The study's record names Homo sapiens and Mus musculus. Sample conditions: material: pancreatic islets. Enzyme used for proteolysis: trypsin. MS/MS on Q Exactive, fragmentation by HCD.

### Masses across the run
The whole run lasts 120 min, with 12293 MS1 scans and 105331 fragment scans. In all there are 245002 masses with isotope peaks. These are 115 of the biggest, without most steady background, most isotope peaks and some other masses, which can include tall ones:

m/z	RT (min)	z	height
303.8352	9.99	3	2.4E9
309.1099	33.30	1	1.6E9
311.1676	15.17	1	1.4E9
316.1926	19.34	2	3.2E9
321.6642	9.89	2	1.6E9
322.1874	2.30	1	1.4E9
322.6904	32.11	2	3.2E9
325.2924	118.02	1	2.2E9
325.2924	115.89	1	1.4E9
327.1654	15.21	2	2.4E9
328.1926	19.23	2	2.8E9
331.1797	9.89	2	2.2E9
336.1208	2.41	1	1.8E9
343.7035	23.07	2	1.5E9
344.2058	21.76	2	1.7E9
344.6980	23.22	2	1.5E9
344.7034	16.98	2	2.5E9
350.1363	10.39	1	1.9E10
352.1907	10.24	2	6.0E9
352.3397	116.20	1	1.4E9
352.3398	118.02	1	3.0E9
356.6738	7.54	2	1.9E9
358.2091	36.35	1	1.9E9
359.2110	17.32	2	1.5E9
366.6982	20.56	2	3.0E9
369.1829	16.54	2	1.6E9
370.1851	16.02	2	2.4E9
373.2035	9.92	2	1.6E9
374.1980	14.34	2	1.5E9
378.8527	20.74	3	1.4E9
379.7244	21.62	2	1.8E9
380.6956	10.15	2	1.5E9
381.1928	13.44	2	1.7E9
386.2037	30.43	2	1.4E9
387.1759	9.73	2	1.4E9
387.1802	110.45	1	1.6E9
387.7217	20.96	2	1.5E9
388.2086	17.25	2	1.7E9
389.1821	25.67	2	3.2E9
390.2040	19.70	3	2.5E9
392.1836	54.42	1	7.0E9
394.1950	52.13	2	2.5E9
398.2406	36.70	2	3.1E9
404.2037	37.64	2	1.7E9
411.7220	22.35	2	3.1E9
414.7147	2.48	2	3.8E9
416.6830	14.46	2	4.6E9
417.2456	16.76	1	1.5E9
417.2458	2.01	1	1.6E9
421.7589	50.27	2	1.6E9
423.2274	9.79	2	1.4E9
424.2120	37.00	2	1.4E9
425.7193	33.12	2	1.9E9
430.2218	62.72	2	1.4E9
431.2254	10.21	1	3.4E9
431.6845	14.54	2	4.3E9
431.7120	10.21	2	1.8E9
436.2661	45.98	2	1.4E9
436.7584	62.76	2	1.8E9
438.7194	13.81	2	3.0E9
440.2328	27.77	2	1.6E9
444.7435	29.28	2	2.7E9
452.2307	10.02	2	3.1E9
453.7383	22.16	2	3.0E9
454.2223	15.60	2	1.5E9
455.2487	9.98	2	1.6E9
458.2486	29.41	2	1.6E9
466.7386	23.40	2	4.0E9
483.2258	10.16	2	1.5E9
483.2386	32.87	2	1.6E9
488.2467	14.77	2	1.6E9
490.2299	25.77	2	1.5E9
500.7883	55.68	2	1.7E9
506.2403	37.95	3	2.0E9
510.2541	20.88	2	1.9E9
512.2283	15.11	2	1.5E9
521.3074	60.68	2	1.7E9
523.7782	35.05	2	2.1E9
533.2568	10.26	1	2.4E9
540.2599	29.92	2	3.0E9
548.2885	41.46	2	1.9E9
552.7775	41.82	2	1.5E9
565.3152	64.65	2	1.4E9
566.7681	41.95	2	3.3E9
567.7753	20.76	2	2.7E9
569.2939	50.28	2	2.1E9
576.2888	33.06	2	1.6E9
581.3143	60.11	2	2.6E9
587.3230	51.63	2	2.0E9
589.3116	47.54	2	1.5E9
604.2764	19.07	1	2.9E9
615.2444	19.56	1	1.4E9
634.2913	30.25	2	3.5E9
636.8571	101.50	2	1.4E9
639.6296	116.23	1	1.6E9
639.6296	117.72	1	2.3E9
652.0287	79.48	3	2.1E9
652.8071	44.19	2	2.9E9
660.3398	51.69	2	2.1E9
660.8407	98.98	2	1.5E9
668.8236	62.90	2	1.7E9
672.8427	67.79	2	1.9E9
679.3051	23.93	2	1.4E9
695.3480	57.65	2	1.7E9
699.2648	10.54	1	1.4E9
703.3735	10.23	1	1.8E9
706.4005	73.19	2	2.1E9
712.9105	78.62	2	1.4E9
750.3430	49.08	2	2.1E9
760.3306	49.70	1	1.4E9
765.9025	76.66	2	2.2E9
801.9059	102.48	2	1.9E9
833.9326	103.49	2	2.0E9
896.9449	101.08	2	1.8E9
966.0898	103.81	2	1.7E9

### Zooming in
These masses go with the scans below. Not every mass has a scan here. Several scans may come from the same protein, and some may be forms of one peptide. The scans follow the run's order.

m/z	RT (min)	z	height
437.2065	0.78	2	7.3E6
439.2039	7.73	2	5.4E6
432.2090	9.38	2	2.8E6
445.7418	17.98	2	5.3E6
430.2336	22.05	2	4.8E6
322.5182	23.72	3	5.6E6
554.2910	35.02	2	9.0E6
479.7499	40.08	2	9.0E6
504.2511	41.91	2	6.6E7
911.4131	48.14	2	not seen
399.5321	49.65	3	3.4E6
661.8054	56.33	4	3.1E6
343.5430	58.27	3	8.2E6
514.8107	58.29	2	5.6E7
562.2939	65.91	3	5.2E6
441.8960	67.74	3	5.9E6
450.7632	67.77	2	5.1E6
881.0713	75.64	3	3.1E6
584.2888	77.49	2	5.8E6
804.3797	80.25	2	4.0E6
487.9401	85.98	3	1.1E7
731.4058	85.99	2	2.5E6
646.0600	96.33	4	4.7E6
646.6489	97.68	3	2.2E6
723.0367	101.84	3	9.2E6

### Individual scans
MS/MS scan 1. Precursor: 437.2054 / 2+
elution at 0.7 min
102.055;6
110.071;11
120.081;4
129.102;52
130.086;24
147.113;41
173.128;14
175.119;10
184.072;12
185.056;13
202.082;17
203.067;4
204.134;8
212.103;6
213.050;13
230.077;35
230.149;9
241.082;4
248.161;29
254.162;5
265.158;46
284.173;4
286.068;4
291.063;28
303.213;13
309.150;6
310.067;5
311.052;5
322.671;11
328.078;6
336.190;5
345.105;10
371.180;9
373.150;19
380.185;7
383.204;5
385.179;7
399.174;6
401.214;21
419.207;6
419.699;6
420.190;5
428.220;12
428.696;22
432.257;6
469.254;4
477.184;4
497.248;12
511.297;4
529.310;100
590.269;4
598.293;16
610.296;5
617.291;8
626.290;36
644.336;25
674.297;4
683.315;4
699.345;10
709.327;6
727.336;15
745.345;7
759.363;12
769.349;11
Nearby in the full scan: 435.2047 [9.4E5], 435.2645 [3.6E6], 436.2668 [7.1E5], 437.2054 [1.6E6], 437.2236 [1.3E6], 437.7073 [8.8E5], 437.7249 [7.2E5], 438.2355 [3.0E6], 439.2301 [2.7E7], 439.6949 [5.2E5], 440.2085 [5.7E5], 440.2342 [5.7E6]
Fragment annotation: 147.113 y(1) +K, 303.213 y(2) +R, 432.257 y(3) +E, 529.310 y(4) +P, 265.158 y(4)++, 644.336 y(5) +D, 322.671 y(5)++, 759.363 y(6) +D, 380.185 y(6)++, 230.077 b(2) +ND, 345.105 b(3) +D, 129.102 y(1)-H2O, 130.086 y(1)-NH3, 511.297 y(4)-H2O, 371.180 y(6)-H2O++, 213.050 b(2)-NH3, 328.078 b(3)-NH3, 202.082 a(2), 428.696 precursor-NH3++, 383.204 int(PER), 102.055 imm E
Peptide: NDDPERK
Estimated probability: 99%
Source protein: Ras-related protein Rab-35 (RAB35, Q15286)

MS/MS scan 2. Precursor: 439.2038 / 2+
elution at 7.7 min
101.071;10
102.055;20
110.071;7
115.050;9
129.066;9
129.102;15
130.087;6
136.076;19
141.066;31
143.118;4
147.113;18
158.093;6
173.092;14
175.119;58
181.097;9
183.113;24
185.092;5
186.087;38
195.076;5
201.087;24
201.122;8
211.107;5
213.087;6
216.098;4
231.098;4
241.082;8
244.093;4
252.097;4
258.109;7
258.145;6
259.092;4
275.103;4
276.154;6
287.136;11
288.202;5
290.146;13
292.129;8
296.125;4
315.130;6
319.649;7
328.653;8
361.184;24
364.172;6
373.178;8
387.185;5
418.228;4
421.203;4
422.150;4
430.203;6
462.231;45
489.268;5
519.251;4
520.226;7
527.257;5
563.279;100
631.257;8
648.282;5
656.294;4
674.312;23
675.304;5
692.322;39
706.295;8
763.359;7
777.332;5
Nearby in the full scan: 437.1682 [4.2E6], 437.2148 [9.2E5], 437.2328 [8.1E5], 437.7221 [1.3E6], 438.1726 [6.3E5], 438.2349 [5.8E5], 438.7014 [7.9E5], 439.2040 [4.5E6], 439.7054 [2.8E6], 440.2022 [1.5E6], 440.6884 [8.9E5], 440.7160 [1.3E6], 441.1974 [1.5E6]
Fragment annotation: 175.119 y(1) +R, 290.146 y(2) +D, 361.184 y(3) +A, 462.231 y(4) +T, 563.279 y(5) +T, 692.322 y(6) +E, 763.359 y(7) +A, 115.050 b(2) +GG, 186.087 b(3) +A, 315.130 b(4) +E, 674.312 y(6)-H2O, 373.178 y(7)-H2O++, 158.093 a(3), 287.136 a(4), 430.203 precursor-H2O++, 101.071 int(GA-CO), 129.066 int(GA), 173.092 int(TA), 201.087 int(AE), 213.087 int(ET-H2O), 231.098 int(ET), 258.109 int(GAE), 102.055 imm E
Peptide: GGAETTADR
Estimated probability: 99%
Source protein: von Willebrand factor A domain-containing protein 5B2 (VWA5B2, Q8N398)

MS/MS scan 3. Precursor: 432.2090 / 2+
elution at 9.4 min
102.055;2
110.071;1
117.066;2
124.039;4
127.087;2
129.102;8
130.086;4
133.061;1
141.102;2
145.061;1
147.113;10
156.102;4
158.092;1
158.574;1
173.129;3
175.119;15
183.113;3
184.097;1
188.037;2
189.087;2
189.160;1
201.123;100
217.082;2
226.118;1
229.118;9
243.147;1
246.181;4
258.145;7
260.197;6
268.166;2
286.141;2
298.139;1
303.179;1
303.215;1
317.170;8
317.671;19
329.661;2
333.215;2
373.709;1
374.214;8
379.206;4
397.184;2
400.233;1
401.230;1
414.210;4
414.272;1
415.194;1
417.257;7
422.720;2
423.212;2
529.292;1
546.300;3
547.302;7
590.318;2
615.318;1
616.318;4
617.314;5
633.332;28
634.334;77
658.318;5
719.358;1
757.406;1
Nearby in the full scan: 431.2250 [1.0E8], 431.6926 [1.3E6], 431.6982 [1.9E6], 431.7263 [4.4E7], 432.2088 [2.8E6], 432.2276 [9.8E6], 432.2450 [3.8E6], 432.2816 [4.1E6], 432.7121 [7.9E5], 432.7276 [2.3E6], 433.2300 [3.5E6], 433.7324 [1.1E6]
Fragment annotation: 147.113 y(1) +K, 246.181 y(2) +V, 333.215 y(3) +S, 590.318 y(5) +QE, 719.358 y(6) +E, 145.061 b(2) +GS, 129.102 y(1)-H2O, 130.086 y(1)-NH3, 117.066 a(2), 102.055 imm E
Peptide: GSEQESVK
Estimated probability: 90%
Source protein: cAMP-dependent protein kinase catalytic subunit alpha (PRKACA, P17612)

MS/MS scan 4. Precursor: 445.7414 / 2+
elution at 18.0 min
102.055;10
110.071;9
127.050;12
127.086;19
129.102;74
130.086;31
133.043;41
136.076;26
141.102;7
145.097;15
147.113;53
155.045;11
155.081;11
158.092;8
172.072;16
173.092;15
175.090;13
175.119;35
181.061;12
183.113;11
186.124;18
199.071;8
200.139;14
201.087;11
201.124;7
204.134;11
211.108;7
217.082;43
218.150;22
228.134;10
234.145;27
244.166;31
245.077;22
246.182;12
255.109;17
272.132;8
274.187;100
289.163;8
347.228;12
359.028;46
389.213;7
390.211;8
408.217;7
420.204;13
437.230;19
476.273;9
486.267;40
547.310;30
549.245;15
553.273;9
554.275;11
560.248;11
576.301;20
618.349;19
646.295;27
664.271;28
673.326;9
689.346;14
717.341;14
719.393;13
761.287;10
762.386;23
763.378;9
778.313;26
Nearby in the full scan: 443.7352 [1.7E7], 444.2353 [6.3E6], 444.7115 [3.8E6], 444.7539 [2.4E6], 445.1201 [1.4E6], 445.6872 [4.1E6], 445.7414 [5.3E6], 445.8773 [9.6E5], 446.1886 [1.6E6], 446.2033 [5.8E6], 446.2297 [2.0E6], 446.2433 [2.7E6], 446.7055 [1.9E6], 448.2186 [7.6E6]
Fragment annotation: 147.113 y(1) +K, 218.150 y(2) +A, 762.386 y(7), 186.124 b(2) +KG, 560.248 b(5) +C[Carbamidomethyl]DV, 673.326 b(6) +L, 129.102 y(1)-H2O, 130.086 y(1)-NH3, 200.139 y(2)-H2O, 201.124 y(2)-NH3, 437.230 precursor-NH3++, 133.043 imm C(cam)
Peptide: KGC[Carbamidomethyl]DVLAK
Estimated probability: 99%
Source protein: Probable ATP-dependent RNA helicase DDX23 (DDX23, Q9BUQ8)

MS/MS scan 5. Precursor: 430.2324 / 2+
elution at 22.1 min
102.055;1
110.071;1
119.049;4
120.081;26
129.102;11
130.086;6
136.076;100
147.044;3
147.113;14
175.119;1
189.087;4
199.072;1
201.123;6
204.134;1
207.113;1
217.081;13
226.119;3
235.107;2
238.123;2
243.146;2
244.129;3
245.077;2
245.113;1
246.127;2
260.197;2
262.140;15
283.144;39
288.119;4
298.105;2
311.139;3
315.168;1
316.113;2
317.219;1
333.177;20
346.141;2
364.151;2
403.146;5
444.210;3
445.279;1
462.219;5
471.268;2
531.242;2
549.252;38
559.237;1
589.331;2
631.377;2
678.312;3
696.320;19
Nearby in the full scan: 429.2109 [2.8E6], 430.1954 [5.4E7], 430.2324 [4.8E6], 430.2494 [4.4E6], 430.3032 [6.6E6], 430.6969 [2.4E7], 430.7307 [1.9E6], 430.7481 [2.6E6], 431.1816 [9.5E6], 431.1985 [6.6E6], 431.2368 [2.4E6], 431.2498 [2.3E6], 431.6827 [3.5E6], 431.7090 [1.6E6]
Fragment annotation: 147.113 y(1) +K, 204.134 y(2) +G, 317.219 y(3) +L, 445.279 y(4) +Q, 245.077 b(2) +ED, 316.113 b(3) +A, 129.102 y(1)-H2O, 130.086 y(1)-NH3, 298.105 b(3)-H2O, 696.320 b(7)-NH3, 102.055 a(1), 217.081 a(2), 288.119 a(3)
Peptide: EDAVQLGK
Estimated probability: 90%
Source protein: Isoform 7 of Dystonin (Dst, Q91ZU6-8, Mus musculus) (or a close relative)

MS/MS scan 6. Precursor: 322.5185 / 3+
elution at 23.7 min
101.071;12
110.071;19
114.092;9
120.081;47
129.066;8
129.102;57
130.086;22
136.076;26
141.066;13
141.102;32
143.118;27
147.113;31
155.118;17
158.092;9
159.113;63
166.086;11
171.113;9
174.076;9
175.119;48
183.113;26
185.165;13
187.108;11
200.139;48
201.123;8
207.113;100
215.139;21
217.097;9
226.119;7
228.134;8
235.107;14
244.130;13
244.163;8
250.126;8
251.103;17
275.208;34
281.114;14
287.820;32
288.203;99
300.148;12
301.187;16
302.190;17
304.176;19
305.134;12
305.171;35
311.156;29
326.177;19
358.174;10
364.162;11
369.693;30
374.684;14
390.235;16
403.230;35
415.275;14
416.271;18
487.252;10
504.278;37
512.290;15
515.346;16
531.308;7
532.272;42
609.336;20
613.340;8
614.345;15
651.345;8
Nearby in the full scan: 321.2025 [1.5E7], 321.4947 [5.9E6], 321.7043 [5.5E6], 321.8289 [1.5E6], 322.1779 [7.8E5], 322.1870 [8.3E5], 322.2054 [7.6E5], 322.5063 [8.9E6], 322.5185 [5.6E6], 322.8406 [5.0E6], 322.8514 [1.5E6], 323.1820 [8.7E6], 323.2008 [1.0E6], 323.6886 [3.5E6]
Fragment annotation: 147.113 y(1) +K, 609.336 y(5), 305.171 y(5)++, 187.108 b(2) +SV, 129.102 y(1)-H2O, 130.086 y(1)-NH3, 159.113 a(2), 110.071 imm H
Peptide: SVVAPEHVK
Estimated probability: 60%
Source protein: Transcription elongation factor SPT5 (SUPT5H, O00267), if the peptide is right

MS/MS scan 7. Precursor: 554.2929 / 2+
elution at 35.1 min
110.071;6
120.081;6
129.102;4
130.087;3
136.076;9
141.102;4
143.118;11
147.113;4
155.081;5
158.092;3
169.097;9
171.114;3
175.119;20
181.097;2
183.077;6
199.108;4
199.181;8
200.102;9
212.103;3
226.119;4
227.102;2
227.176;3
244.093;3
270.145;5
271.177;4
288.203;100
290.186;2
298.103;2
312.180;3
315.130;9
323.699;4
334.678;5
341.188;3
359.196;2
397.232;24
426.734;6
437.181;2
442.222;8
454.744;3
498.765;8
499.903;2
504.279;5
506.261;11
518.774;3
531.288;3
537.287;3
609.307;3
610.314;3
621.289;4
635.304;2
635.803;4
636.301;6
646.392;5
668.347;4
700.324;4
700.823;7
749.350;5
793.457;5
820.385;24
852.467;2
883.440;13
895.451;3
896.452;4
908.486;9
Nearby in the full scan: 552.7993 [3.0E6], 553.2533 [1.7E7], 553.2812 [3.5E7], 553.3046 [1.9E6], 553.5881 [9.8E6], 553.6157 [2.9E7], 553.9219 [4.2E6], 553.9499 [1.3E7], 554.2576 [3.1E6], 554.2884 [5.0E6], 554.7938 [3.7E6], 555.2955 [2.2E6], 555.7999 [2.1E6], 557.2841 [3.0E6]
Fragment annotation: 175.119 y(1) +R, 288.203 y(2) +I, 504.279 y(4) +SE, 852.467 y(7) +YKG, 426.734 y(7)++, 820.385 b(8), 158.092 y(1)-NH3, 271.177 y(2)-NH3, 136.076 imm Y
Peptide: SAPYKGSEIR
Estimated probability: 85%
Source protein: Cyclin-L2 (CCNL2, Q96S94)

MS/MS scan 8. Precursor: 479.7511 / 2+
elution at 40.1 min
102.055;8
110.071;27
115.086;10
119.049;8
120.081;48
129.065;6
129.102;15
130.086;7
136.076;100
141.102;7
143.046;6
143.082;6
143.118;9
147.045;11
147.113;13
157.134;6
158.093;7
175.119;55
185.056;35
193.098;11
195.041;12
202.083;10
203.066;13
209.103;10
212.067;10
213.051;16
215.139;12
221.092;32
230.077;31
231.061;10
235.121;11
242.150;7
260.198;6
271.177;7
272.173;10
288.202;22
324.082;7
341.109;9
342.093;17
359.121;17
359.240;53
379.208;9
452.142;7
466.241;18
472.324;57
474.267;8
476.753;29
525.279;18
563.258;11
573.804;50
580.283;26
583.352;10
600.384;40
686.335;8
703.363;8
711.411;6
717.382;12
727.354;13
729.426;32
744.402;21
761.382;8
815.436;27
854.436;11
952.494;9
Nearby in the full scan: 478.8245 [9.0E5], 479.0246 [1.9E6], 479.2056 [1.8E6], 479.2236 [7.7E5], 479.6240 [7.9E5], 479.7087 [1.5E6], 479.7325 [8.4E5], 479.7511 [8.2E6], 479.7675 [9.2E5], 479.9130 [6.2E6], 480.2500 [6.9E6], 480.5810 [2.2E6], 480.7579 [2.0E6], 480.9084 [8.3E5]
Fragment annotation: 175.119 y(1) +R, 288.202 y(2) +L, 359.240 y(3) +A, 472.324 y(4) +L, 600.384 y(5) +Q, 729.426 y(6) +E, 230.077 b(2) +DN, 359.121 b(3) +E, 158.093 y(1)-NH3, 271.177 y(2)-NH3, 583.352 y(5)-NH3, 711.411 y(6)-H2O, 212.067 b(2)-H2O, 213.051 b(2)-NH3, 341.109 b(3)-H2O, 342.093 b(3)-NH3, 202.083 a(2), 102.055 imm E
Peptide: DNEQLALR
Estimated probability: 99%
Source protein: von Willebrand factor A domain-containing protein 5B2 (VWA5B2, Q8N398)
Likely also present: DDFNSGFR/2 at m/z 479.21, with 231.061 b(2), 379.208 y(3), 466.241 y(4), 580.283 y(5), 727.354 y(6)

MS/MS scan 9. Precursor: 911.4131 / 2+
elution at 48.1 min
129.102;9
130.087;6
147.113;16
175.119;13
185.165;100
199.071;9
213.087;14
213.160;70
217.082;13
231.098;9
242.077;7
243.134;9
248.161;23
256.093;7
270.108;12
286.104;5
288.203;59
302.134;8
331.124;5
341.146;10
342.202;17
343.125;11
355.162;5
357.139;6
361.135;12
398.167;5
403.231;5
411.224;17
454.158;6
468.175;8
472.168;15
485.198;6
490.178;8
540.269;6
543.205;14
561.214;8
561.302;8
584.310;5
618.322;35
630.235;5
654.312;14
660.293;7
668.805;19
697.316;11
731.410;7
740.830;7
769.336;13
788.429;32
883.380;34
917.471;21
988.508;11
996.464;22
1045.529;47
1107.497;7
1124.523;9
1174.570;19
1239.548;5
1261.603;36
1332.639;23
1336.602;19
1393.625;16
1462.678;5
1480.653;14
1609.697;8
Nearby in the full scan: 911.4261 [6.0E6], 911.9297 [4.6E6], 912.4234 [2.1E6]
Fragment annotation: 175.119 y(1) +R, 288.203 y(2) +L, 403.231 y(3) +D, 561.302 y(5) +GT, 618.322 y(6) +G, 731.410 y(7) +L, 788.429 y(8) +G, 917.471 y(9) +E, 988.508 y(10) +A, 1045.529 y(11) +G, 1174.570 y(12) +E, 1261.603 y(13) +S, 1332.639 y(14) +A, 361.135 b(4), 490.178 b(5) +E, 561.214 b(6) +A, 242.077 b(3)-H2O, 343.125 b(4)-H2O, 472.168 b(5)-H2O, 543.205 b(6)-H2O, 630.235 b(7)-H2O, 302.134 int(TEA), 331.124 int(GGTD)
Peptide: GSDTEASEGAEGLGGTDLR
Estimated probability: 99%
Source protein: von Willebrand factor A domain-containing protein 5B2 (VWA5B2, Q8N398)
Likely also present: VIESGPDQLNDNEYTK/2 at m/z 911.43, with 147.113 y(1), 213.160 b(2), 248.161 y(2), 342.202 b(3), 411.224 y(3), 540.269 y(4), 654.312 y(5), 769.336 y(6), 883.380 y(7), 996.464 y(8), 1124.523 y(9), 1239.548 y(10), 1336.602 y(11), 1393.625 y(12), 1480.653 y(13), 1609.697 y(14)

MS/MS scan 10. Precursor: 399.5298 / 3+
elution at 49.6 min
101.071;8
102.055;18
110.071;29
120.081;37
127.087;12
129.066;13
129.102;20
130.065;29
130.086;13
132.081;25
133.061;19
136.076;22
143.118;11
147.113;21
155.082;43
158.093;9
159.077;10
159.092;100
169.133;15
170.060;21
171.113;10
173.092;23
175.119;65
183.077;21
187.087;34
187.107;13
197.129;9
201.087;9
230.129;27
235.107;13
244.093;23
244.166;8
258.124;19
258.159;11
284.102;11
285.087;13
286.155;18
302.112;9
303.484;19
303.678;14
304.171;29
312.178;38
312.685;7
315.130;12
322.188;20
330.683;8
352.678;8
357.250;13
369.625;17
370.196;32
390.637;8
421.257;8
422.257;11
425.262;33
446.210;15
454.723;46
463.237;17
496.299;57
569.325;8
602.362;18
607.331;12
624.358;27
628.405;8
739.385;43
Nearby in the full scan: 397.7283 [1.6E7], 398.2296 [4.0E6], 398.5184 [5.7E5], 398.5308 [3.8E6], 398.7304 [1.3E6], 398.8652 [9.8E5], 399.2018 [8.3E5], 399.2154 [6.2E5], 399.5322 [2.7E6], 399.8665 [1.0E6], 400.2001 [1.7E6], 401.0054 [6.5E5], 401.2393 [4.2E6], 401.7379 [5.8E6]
Fragment annotation: 175.119 y(1) +R, 312.178 y(2) +H, 425.262 y(3) +L, 496.299 y(4) +A, 624.358 y(5) +Q, 312.685 y(5)++, 739.385 y(6) +D, 370.196 y(6)++, 463.237 y(7)++ +W, 201.087 b(2) +EA, 158.093 y(1)-NH3, 607.331 y(5)-NH3, 304.171 y(5)-NH3++, 454.723 y(7)-NH3++, 183.077 b(2)-H2O, 102.055 a(1), 173.092 a(2), 230.129 int(AW-CO), 244.093 int(DQ), 258.124 int(AW), 302.112 int(WD), 315.130 int(DQA), 322.188 int(ALH), 101.071 imm Q, 110.071 imm H, 159.092 imm W
Peptide: EAAWDQALHR
Estimated probability: 90%
Source protein: von Willebrand factor A domain-containing protein 5B2 (VWA5B2, Q8N398)

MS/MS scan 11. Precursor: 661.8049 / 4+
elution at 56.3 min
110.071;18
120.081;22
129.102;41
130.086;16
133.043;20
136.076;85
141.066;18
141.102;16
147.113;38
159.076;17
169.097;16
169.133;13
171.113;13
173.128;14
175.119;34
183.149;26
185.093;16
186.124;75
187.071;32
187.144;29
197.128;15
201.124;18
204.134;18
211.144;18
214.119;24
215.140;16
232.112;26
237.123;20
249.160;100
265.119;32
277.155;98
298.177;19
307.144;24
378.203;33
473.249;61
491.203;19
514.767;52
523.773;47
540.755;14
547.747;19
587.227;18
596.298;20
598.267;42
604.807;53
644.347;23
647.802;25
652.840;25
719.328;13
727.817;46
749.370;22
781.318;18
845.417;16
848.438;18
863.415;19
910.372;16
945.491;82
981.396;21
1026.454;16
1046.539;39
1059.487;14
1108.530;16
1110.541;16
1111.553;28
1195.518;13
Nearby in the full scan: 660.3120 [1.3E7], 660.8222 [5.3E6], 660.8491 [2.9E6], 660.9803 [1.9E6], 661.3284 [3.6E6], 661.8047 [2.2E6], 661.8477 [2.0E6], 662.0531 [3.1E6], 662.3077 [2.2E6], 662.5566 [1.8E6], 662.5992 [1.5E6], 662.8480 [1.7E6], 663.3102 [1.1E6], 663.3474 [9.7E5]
Fragment annotation: 175.119 y(1) +R, 781.318 y(6), 981.396 y(8) +AE, 491.203 y(8)++, 547.747 y(9)++ +L, 1195.518 y(10) +T, 598.267 y(10)++, 647.802 y(11)++ +V, 727.817 y(12)++ +C[Carbamidomethyl], 187.071 b(2) +AD, 1059.487 b(12)-H2O, 159.076 a(2), 110.071 imm H, 133.043 imm C(cam)
Peptide: ADAPPHASSAATIC[Carbamidomethyl]VTLAEGHHC[Carbamidomethyl]DR
Estimated probability: 90%
Source protein: von Willebrand factor A domain-containing protein 5B2 (VWA5B2, Q8N398)

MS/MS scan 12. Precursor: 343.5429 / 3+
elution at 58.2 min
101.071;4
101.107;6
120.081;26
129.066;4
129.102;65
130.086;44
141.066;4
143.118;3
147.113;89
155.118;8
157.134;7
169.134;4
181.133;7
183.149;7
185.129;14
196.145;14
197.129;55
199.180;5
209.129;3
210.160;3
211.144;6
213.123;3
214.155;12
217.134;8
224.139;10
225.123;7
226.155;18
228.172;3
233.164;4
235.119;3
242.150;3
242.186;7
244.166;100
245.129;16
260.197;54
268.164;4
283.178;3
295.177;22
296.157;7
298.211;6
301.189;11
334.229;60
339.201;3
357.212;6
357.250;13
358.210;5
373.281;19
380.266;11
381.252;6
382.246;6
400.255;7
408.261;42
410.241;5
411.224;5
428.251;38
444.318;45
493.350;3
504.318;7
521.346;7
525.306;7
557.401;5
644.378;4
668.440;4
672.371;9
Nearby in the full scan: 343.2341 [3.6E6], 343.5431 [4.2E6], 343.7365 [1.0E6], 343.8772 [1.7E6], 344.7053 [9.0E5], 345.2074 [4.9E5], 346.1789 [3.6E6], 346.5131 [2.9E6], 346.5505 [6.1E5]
Fragment annotation: 147.113 y(1) +K, 244.166 y(2) +P, 357.250 y(3) +I, 504.318 y(4) +F, 301.189 y(5)++ +P, 228.172 b(2) +KV, 357.212 b(3) +E, 428.251 b(4) +A, 525.306 b(5) +P, 672.371 b(6) +F, 129.102 y(1)-H2O, 130.086 y(1)-NH3, 226.155 y(2)-H2O, 210.160 b(2)-H2O, 211.144 b(2)-NH3, 339.201 b(3)-H2O, 410.241 b(4)-H2O, 411.224 b(4)-NH3, 101.107 a(1), 400.255 a(4), 644.378 a(6), 358.210 int(PFI), 120.081 imm F
Peptide: KVEAPFIPK
Estimated probability: 99%
Source protein: cAMP-dependent protein kinase catalytic subunit alpha (PRKACA, P17612) (or a close relative)

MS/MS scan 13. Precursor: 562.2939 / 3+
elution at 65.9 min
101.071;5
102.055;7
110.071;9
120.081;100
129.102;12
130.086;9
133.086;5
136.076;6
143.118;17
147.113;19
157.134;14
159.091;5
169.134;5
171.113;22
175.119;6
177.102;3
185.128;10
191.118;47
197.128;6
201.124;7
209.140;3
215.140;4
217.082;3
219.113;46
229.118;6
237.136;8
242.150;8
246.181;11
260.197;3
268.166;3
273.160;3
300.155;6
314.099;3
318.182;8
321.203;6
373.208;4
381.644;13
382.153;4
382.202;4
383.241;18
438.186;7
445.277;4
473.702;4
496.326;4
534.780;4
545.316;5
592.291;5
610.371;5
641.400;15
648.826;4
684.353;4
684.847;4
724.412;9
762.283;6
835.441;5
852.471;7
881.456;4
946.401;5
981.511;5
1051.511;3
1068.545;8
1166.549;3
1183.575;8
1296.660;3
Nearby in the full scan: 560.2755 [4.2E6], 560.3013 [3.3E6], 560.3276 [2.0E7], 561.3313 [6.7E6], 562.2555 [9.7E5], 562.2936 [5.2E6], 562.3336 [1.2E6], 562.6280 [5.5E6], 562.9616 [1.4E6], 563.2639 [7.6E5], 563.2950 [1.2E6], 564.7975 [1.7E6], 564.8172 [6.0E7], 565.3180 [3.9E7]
Fragment annotation: 147.113 y(1) +K, 246.181 y(2) +V, 383.241 y(3) +H, 496.326 y(4) +I, 610.371 y(5) +N, 724.412 y(6) +N, 852.471 y(7) +Q, 981.511 y(8) +E, 1068.545 y(9) +S, 534.780 y(9)++, 1183.575 y(10) +D, 592.291 y(10)++, 1296.660 y(11) +L, 648.826 y(11)++, 684.353 y(12)++ +A, 219.113 b(2) +FA, 318.182 b(3) +V, 129.102 y(1)-H2O, 130.086 y(1)-NH3, 835.441 y(7)-NH3, 1051.511 y(9)-NH3, 1166.549 y(10)-NH3, 191.118 a(2), 143.118 int(AV-CO), 157.134 int(AL-CO), 171.113 int(AV), 185.128 int(AL), 201.124 int(LD-CO), 209.140 int(HV-CO), 217.082 int(SE), 229.118 int(LD), 237.136 int(HV), 242.150 int(AVA), 300.155 int(ALD), 101.071 imm Q, 102.055 imm E, 110.071 imm H, 120.081 imm F
Peptide: FAVALDSEQNNIHVK
Estimated probability: 99%
Source protein: Transcription elongation factor SPT5 (SUPT5H, O00267)

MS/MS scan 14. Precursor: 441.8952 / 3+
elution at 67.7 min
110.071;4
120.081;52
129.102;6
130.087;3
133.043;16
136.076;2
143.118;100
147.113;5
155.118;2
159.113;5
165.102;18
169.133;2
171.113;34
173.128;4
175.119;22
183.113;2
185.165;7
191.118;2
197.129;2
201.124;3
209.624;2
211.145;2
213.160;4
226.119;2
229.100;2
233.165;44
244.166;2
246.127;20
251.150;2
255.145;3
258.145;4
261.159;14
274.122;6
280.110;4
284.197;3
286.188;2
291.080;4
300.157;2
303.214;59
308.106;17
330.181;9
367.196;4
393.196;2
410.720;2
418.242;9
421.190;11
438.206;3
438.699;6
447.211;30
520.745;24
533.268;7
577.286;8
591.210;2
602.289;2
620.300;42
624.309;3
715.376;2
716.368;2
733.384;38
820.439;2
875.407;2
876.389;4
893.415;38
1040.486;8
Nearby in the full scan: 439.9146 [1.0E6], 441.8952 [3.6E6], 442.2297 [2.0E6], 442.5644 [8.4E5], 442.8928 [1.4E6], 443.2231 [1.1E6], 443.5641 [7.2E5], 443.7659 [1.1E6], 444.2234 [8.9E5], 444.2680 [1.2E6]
Fragment annotation: 175.119 y(1) +R, 303.214 y(2) +K, 418.242 y(3) +D, 209.624 y(3)++, 533.268 y(4) +D, 620.300 y(5) +S, 733.384 y(6) +L, 367.196 y(6)++, 893.415 y(7) +C[Carbamidomethyl], 447.211 y(7)++, 1040.486 y(8) +F, 520.745 y(8)++, 577.286 y(9)++ +L, 171.113 b(2) +AV, 284.197 b(3) +L, 286.188 y(2)-NH3, 602.289 y(5)-H2O, 715.376 y(6)-H2O, 875.407 y(7)-H2O, 876.389 y(7)-NH3, 438.206 y(7)-H2O++, 438.699 y(7)-NH3++, 143.118 a(2), 173.128 int(LS-CO), 183.113 int(LS-H2O), 185.165 int(VL-CO), 201.124 int(LS), 213.160 int(VL), 233.165 int(LF-CO), 246.127 int(C[Carbamidomethyl]L-CO), 261.159 int(LF), 274.122 int(C[Carbamidomethyl]L), 280.110 int(FC[Carbamidomethyl]-CO), 308.106 int(FC[Carbamidomethyl]), 421.190 int(LFC[Carbamidomethyl]), 120.081 imm F, 133.043 imm C(cam)
Peptide: AVLFC[Carbamidomethyl]LSDDKR
Estimated probability: 99%
Source protein: Cofilin-2 (CFL2, Q9Y281)

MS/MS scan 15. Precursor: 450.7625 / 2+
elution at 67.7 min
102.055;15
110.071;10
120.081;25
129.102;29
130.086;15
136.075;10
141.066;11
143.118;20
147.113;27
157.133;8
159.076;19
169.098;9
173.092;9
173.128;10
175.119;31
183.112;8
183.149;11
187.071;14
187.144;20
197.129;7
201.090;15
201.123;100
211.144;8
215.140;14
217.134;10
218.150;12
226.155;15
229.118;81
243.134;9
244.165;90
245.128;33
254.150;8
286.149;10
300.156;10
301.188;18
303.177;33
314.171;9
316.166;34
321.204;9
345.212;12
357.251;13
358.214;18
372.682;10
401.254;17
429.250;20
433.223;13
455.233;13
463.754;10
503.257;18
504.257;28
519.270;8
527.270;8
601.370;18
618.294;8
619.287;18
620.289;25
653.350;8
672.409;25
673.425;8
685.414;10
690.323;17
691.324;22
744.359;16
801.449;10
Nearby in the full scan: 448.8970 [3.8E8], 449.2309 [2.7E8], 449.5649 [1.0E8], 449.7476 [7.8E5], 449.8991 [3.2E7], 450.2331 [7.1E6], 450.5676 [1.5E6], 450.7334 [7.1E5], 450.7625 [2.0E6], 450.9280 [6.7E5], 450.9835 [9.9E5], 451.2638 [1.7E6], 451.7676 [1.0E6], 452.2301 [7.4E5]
Against scan 12, the neutral mass is about 128.10 Da lighter. Shared peaks include that scan's y(1), y(2), y(3) and y(5)++. Moved by the same mass: that scan's b(3) to 229.118 (b(2) here), b(4) to 300.156 (b(3) here).
Fragment annotation: 147.113 y(1) +K, 244.165 y(2) +P, 357.251 y(3) +I, 601.370 y(5) +PF, 301.188 y(5)++, 672.409 y(6) +A, 801.449 y(7) +E, 229.118 b(2) +VE, 300.156 b(3) +A, 129.102 y(1)-H2O, 130.086 y(1)-NH3, 226.155 y(2)-H2O, 201.123 a(2), 316.166 int(APF), 358.214 int(PFI), 429.250 int(APFI), 102.055 imm E, 120.081 imm F
Peptide: VEAPFIPK
Estimated probability: 99%
Source protein: cAMP-dependent protein kinase catalytic subunit alpha (PRKACA, P17612) (or a close relative)

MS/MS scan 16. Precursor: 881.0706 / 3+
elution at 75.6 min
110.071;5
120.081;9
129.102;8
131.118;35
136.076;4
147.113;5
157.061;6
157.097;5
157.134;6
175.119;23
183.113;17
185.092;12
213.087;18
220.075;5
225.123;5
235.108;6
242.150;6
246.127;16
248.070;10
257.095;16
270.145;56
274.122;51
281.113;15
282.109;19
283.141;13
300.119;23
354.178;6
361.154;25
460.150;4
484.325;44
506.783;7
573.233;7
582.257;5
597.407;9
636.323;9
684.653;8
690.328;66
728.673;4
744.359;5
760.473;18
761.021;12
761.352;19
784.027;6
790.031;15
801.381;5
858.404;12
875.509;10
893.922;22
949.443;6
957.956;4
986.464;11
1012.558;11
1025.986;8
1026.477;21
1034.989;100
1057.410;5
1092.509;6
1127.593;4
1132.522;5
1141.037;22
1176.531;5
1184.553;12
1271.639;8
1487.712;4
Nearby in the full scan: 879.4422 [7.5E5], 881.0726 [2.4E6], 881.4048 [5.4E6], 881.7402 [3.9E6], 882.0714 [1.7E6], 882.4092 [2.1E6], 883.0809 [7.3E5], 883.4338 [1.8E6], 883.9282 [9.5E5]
Fragment annotation: 175.119 y(1) +R, 484.325 y(4) +PLV, 597.407 y(5) +L, 760.473 y(6) +Y, 1012.558 y(8) +HD, 506.783 y(8)++, 1127.593 y(9) +D, 1271.639 y(11) +GS, 636.323 y(11)++, 1487.712 y(13) +SE, 744.359 y(13)++, 801.381 y(14)++ +N, 858.404 y(15)++ +N, 893.922 y(16)++ +A, 957.956 y(17)++ +Q, 986.464 y(18)++ +G, 1034.989 y(19)++ +P, 1092.509 y(20)++ +D, 1141.037 y(21)++ +P, 761.021 y(21)+++, 1184.553 y(22)++ +S, 790.031 y(22)+++, 274.122 b(2) +LC[Carbamidomethyl], 361.154 b(3) +S, 573.233 b(5) +PD, 949.443 y(17)-NH3++, 1025.986 y(19)-H2O++, 1026.477 y(19)-NH3++, 1132.522 y(21)-NH3++, 246.127 a(2), 157.097 int(SP-CO), 185.092 int(SP), 213.087 int(PD), 220.075 int(C[Carbamidomethyl]S-CO), 248.070 int(C[Carbamidomethyl]S), 282.109 int(SPD-H2O), 283.141 int(PGQ), 300.119 int(SPD), 354.178 int(PGQA), 460.150 int(C[Carbamidomethyl]SPD), 110.071 imm H, 136.076 imm Y, 761.352 y(21)+++ isotope
Peptide: LC[Carbamidomethyl]SPDPGQANNSEGSDHDYLPLVR
Estimated probability: 99%
Source protein: von Willebrand factor A domain-containing protein 5B2 (VWA5B2, Q8N398)

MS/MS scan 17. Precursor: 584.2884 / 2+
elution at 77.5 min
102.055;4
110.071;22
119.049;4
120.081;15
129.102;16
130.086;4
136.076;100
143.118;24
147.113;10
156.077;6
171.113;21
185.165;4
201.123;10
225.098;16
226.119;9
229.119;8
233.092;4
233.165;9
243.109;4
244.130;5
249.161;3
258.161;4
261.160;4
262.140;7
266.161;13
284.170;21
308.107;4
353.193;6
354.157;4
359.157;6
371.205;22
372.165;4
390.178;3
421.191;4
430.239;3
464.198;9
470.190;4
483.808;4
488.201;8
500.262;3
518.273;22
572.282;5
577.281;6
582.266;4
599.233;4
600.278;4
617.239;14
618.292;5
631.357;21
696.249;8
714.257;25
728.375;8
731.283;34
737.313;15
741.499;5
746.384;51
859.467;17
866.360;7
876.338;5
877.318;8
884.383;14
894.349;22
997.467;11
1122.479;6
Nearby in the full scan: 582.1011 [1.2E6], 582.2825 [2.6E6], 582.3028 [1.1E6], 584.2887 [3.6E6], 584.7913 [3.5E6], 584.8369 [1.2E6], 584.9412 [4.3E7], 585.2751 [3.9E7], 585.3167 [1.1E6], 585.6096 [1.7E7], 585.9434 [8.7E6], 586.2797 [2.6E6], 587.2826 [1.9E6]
Compared with scan 14, this peptide measures about 156.10 Da lighter. Shared peaks include scan 14's b(2). Moved by the same mass: scan 14's y(2) to 147.113 (y(1) here), y(3) to 262.140 (y(2) here), y(5) to 464.198 (y(4) here), y(6) to 577.281 (y(5) here), y(7) to 737.313 (y(6) here).
Fragment annotation: 147.113 y(1) +K, 262.140 y(2) +D, 464.198 y(4) +SD, 577.281 y(5) +L, 737.313 y(6) +C[Carbamidomethyl], 884.383 y(7) +F, 997.467 y(8) +L, 171.113 b(2) +AV, 129.102 y(1)-H2O, 130.086 y(1)-NH3, 244.130 y(2)-H2O, 359.157 y(3)-H2O, 143.118 a(2), 421.191 int(LFC[Carbamidomethyl]), 120.081 imm F
Peptide: AVLFC[Carbamidomethyl]LSDDK
Estimated probability: 99%
Source protein: Cofilin-2 (CFL2, Q9Y281)
Likely also present: KDDEENYLDLFSHK/3 at m/z 584.94, with 284.170 y(2), 371.205 y(3), 488.201 b(4), 518.273 y(4), 617.239 b(5), 631.357 y(5), 731.283 b(6), 746.384 y(6), 859.467 y(7), 894.349 b(7)

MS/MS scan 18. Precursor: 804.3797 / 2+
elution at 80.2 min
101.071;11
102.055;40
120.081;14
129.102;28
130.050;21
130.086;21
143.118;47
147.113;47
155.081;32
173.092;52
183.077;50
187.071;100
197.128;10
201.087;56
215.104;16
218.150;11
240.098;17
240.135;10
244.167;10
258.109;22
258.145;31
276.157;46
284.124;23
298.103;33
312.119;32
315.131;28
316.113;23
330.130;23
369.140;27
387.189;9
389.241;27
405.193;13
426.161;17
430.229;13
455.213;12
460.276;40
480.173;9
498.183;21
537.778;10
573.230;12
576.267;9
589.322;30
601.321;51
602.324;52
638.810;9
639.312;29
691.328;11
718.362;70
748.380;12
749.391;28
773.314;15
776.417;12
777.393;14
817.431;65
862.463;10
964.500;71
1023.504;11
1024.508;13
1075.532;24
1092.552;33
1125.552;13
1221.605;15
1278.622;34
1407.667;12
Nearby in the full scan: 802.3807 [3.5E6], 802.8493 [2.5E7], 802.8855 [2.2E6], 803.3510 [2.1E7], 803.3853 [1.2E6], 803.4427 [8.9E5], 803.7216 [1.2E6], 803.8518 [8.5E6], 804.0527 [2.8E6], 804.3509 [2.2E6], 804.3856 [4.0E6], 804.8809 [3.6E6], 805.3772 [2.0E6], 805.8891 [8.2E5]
Fragment annotation: 147.113 y(1) +K, 276.157 y(2) +E, 389.241 y(3) +L, 460.276 y(4) +A, 589.322 y(5) +E, 718.362 y(6) +E, 817.431 y(7) +V, 964.500 y(8) +F, 1092.552 y(9) +Q, 1221.605 y(10) +E, 1278.622 y(11) +G, 1407.667 y(12) +E, 201.087 b(2) +EA, 330.130 b(3) +E, 129.102 y(1)-H2O, 130.086 y(1)-NH3, 258.145 y(2)-H2O, 1075.532 y(9)-NH3, 537.778 y(9)-H2O++, 183.077 b(2)-H2O, 312.119 b(3)-H2O, 369.140 b(4)-H2O, 498.183 b(5)-H2O, 773.314 b(7)-H2O, 102.055 a(1), 173.092 a(2), 187.071 int(EG), 240.098 int(EQ-H2O), 258.109 int(EQ), 298.103 int(EGE-H2O), 315.131 int(GEQ), 316.113 int(EGE), 101.071 imm Q, 120.081 imm F
Peptide: EAEGEQFVEEALEK
Estimated probability: 99%
Source protein: Interferon-induced protein with tetratricopeptide repeats 3 (IFIT3, O14879)

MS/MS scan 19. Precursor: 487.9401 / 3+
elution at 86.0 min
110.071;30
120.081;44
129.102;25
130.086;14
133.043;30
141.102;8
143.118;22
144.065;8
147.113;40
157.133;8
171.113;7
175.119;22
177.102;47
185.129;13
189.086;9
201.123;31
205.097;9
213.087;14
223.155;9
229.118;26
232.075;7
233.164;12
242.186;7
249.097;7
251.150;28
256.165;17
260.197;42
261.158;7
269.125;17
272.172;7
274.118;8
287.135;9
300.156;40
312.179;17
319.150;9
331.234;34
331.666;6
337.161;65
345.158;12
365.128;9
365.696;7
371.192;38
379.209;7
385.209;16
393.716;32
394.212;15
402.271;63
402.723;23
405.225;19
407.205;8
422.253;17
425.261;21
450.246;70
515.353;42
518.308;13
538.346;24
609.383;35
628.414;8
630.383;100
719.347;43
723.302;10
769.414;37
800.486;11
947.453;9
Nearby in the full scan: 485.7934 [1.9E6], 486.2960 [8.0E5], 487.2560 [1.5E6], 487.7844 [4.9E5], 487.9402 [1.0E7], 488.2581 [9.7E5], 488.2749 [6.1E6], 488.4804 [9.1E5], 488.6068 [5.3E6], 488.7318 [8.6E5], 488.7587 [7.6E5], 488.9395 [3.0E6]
Fragment annotation: 147.113 y(1) +K, 260.197 y(2) +L, 331.234 y(3) +A, 402.271 y(4) +A, 515.353 y(5) +L, 630.383 y(6) +D, 800.486 y(8) +GL, 337.161 b(3) +AQH, 450.246 b(4) +L, 331.666 b(6)++ +PD, 719.347 b(7) +G, 947.453 b(9) +LD, 129.102 y(1)-H2O, 130.086 y(1)-NH3, 242.186 y(2)-H2O, 319.150 b(3)-H2O, 422.253 a(4), 256.165 int(LAA), 300.156 int(DLA), 371.192 int(DLAA), 379.209 int(QHL), 110.071 imm H
Peptide: AQHLPDGLDLAALK
Estimated probability: 99%
Source protein: von Willebrand factor A domain-containing protein 5B2 (VWA5B2, Q8N398)

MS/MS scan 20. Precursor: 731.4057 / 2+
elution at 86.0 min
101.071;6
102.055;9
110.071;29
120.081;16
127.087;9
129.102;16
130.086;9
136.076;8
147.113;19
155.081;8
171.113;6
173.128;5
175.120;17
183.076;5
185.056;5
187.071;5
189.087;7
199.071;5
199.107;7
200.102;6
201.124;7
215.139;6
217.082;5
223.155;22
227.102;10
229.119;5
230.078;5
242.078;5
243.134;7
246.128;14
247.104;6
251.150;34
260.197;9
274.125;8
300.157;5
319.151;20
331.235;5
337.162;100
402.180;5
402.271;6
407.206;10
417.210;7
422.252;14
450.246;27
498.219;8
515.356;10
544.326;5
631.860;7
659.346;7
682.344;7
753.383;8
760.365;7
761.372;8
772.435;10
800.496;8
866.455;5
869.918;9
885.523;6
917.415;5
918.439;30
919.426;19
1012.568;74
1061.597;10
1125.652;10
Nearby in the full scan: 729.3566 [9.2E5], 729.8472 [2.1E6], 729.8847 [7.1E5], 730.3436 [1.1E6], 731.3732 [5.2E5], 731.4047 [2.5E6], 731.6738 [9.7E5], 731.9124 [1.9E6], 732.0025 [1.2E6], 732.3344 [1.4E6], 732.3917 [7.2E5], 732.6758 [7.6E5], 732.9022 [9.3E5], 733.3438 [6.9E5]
The same neutral mass as scan 19, at another charge and at about the same time. The peaks in common include scan 19's b(3), b(4), y(1), y(2), y(3), y(4), y(5) and y(8).
Fragment annotation: 147.113 y(1) +K, 260.197 y(2) +L, 331.235 y(3) +A, 402.271 y(4) +A, 515.356 y(5) +L, 800.496 y(8) +GLD, 1012.568 y(10) +PD, 1125.652 y(11) +L, 631.860 y(12)++ +H, 200.102 b(2) +AQ, 337.162 b(3) +H, 450.246 b(4) +L, 129.102 y(1)-H2O, 130.086 y(1)-NH3, 183.076 b(2)-NH3, 319.151 b(3)-H2O, 422.252 a(4), 171.113 int(GL), 201.124 int(LD-CO), 223.155 int(HL-CO), 229.119 int(LD), 251.150 int(HL), 300.157 int(DLA), 498.219 int(PDGLD), 101.071 imm Q, 110.071 imm H
Peptide: AQHLPDGLDLAALK
Estimated probability: 99%
Source protein: von Willebrand factor A domain-containing protein 5B2 (VWA5B2, Q8N398)

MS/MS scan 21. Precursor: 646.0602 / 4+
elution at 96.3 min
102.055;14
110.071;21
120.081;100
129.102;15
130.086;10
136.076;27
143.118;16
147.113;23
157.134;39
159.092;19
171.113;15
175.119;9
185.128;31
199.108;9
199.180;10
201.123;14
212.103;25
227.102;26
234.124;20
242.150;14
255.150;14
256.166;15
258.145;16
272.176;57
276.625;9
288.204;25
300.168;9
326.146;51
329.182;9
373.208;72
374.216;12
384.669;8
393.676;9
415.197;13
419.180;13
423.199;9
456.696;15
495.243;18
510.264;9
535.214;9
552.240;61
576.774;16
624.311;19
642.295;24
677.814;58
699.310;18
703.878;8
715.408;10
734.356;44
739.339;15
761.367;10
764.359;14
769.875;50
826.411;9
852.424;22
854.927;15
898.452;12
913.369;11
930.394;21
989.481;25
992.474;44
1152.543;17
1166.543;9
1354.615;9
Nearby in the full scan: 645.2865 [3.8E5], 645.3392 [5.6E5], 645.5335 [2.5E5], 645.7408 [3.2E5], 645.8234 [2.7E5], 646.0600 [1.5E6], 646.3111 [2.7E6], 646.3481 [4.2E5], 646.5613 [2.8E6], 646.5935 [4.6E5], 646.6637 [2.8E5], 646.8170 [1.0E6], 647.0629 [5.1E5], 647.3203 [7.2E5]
Fragment annotation: 147.113 y(1) +K, 373.208 y(3) +PE, 510.264 y(4) +H, 624.311 y(5) +N, 739.339 y(6) +D, 852.424 y(7) +L, 989.481 y(8) +H, 495.243 y(8)++, 1152.543 y(9) +Y, 576.774 y(9)++, 642.295 y(10)++ +M, 1354.615 y(11) +A, 677.814 y(11)++, 734.356 y(12)++ +I, 769.875 y(13)++ +A, 826.411 y(14)++ +L, 854.927 y(15)++ +G, 212.103 b(2) +PN, 326.146 b(3) +N, 423.199 b(4) +P, 552.240 b(5) +E, 699.310 b(6) +F, 930.394 b(9) +SSG, 129.102 y(1)-H2O, 130.086 y(1)-NH3, 258.145 y(2)-H2O, 761.367 y(13)-NH3++, 535.214 b(5)-NH3, 913.369 b(9)-NH3, 143.118 int(GL-CO), 157.134 int(LA-CO), 171.113 int(GL), 185.128 int(LA), 199.108 int(PE-CO), 227.102 int(PE), 242.150 int(GLA), 256.166 int(AIA), 329.182 int(SGLA), 102.055 imm E, 110.071 imm H, 120.081 imm F, 136.076 imm Y
Peptide: PNNPEFSSGLAIAMYHLDNHPEK
Estimated probability: 99%
Source protein: Interferon-induced protein with tetratricopeptide repeats 3 (IFIT3, O14879)

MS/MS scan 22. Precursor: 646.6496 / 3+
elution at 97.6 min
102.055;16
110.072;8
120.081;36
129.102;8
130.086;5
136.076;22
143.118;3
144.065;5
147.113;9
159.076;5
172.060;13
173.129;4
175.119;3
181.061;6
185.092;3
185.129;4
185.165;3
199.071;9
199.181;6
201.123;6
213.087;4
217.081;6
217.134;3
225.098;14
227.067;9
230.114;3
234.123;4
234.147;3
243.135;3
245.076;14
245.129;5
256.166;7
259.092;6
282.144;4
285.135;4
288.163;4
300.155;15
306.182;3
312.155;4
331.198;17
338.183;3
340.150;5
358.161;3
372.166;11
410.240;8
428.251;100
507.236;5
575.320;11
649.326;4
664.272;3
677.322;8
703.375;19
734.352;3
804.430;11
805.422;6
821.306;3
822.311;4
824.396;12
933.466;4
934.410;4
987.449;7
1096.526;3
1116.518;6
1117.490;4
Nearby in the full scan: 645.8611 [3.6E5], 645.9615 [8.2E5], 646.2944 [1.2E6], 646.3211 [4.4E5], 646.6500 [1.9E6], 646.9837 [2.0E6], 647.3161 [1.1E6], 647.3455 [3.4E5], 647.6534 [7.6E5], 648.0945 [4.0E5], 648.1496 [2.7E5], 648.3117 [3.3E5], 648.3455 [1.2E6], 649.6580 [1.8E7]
Fragment annotation: 147.113 y(1) +K, 234.147 y(2) +S, 331.198 y(3) +P, 428.251 y(4) +P, 575.320 y(5) +F, 288.163 y(5)++, 703.375 y(7) +GA, 804.430 y(8) +T, 933.466 y(9) +E, 1096.526 y(10) +Y, 734.352 y(13)++ +SHF, 245.076 b(2) +ED, 358.161 b(3) +L, 129.102 y(1)-H2O, 130.086 y(1)-NH3, 410.240 y(4)-H2O, 227.067 b(2)-H2O, 340.150 b(3)-H2O, 677.322 b(6)-H2O, 824.396 b(7)-H2O, 987.449 b(8)-H2O, 1116.518 b(9)-H2O, 102.055 a(1), 217.081 a(2), 159.076 int(TG), 173.129 int(LS-CO), 185.092 int(PS), 201.123 int(LS), 217.134 int(FP-CO), 225.098 int(SH), 230.114 int(TGA), 245.129 int(FP), 282.144 int(PPS), 285.135 int(HF), 338.183 int(LSH), 372.166 int(SHF), 110.072 imm H, 120.081 imm F, 136.076 imm Y
Peptide: EDLLSHFYETGAFPPSK
Estimated probability: 99%
Source protein: Acyl-CoA:lysophosphatidylglycerol acyltransferase 1 (LPGAT1, Q92604)

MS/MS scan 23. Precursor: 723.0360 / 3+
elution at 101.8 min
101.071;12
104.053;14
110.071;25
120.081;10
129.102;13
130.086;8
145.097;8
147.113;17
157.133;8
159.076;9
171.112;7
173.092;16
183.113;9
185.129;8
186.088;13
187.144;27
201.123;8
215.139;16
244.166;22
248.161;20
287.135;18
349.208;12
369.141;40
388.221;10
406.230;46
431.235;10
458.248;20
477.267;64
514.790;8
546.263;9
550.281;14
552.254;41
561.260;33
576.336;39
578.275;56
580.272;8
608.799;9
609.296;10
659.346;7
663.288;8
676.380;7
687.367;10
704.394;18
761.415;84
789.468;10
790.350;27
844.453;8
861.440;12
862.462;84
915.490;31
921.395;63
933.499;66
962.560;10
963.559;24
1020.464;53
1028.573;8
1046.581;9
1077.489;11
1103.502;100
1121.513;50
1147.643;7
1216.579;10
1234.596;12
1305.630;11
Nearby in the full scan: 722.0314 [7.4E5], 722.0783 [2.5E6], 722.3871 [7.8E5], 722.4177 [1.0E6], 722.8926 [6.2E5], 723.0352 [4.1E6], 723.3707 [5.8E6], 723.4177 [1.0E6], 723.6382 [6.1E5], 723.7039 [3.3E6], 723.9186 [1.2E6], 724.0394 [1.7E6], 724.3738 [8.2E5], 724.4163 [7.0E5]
Fragment annotation: 147.113 y(1) +K, 248.161 y(2) +T, 349.208 y(3) +T, 406.230 y(4) +G, 477.267 y(5) +A, 576.336 y(6) +V, 704.394 y(7) +Q, 761.415 y(8) +G, 862.462 y(9) +T, 933.499 y(10) +A, 1046.581 y(11) +I, 1147.643 y(12) +T, 578.275 b(5), 790.350 b(7) +PD, 921.395 b(8) +M, 1020.464 b(9) +V, 1121.513 b(10) +T, 561.260 b(10)++, 1234.596 b(11) +I, 1305.630 b(12) +A, 129.102 y(1)-H2O, 130.086 y(1)-NH3, 388.221 y(4)-H2O, 687.367 y(7)-NH3, 844.453 y(9)-H2O, 915.490 y(10)-H2O, 458.248 y(10)-H2O++, 1028.573 y(11)-H2O, 514.790 y(11)-H2O++, 1103.502 b(10)-H2O, 552.254 b(10)-H2O++, 1216.579 b(11)-H2O, 608.799 b(11)-H2O++, 550.281 a(5), 145.097 int(AT-CO), 157.133 int(LA-CO), 159.076 int(TG), 171.112 int(VA), 173.092 int(AT), 183.113 int(VT-H2O), 185.129 int(LA), 186.088 int(GQ), 187.144 int(TI-CO), 201.123 int(VT), 215.139 int(TI), 287.135 int(TGQ), 101.071 imm Q, 104.053 imm M, 110.071 imm H, 609.296 b(11)-H2O++ isotope
Peptide: C[Pyro-carbamidomethyl]LAIHPDMVTIATGQVAGTTK
Estimated probability: 70%
Source protein: Echinoderm microtubule-associated protein-like 2 (EML2, O95834), if the peptide is right

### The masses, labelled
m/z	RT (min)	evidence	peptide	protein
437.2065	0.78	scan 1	NDDPERK	RAB35
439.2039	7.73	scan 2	GGAETTADR	VWA5B2
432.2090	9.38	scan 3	GSEQESVK	PRKACA
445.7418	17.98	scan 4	KGC[Carbamidomethyl]DVLAK	DDX23
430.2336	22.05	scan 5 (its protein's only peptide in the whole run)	EDAVQLGK	Dst (or a close relative) (rests on one peptide)
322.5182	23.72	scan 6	SVVAPEHVK (uncertain)	SUPT5H, if the peptide is right
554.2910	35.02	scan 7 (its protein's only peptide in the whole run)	SAPYKGSEIR	CCNL2 (rests on one peptide)
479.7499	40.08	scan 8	DNEQLALR	VWA5B2
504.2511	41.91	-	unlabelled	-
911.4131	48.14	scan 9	GSDTEASEGAEGLGGTDLR	VWA5B2
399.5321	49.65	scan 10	EAAWDQALHR	VWA5B2
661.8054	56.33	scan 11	ADAPPHASSAATIC[Carbamidomethyl]VTLAEGHHC[Carbamidomethyl]DR	VWA5B2
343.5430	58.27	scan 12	KVEAPFIPK	PRKACA (or a close relative)
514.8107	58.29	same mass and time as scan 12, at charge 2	KVEAPFIPK	PRKACA (or a close relative)
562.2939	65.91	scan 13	FAVALDSEQNNIHVK	SUPT5H
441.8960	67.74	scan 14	AVLFC[Carbamidomethyl]LSDDKR	CFL2
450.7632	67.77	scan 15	VEAPFIPK	PRKACA (or a close relative)
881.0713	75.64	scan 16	LC[Carbamidomethyl]SPDPGQANNSEGSDHDYLPLVR	VWA5B2
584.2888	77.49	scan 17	AVLFC[Carbamidomethyl]LSDDK	CFL2
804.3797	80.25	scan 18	EAEGEQFVEEALEK	IFIT3
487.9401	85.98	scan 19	AQHLPDGLDLAALK	VWA5B2
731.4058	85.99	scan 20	AQHLPDGLDLAALK	VWA5B2
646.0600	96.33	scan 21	PNNPEFSSGLAIAMYHLDNHPEK	IFIT3
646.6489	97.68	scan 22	EDLLSHFYETGAFPPSK	LPGAT1
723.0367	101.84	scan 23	C[Pyro-carbamidomethyl]LAIHPDMVTIATGQVAGTTK (uncertain)	EML2, if the peptide is right

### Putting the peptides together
- Scans 2, 8, 9, 10, 11, 16, 19 and 20: 7 peptides of von Willebrand factor A domain-containing protein 5B2 (VWA5B2, Q8N398). These scans cover residues 240-264, 879-888, 897-913, 1039-1062, 1145-1163 and 1200-1213 of its 1242 residues.
- Scans 3, 12 and 15: 3 peptides of cAMP-dependent protein kinase catalytic subunit alpha (PRKACA, P17612). These scans cover residues 10-17 and 310-318 of its 351 residues. 2 of the peptides could also come from a close relative.
- Scans 14 and 17: 2 peptides of Cofilin-2 (CFL2, Q9Y281). These scans cover residues 35-45 of its 166 residues.
- Scans 18 and 21: 2 peptides of Interferon-induced protein with tetratricopeptide repeats 3 (IFIT3, O14879). These scans cover residues 167-189 and 223-236 of its 490 residues.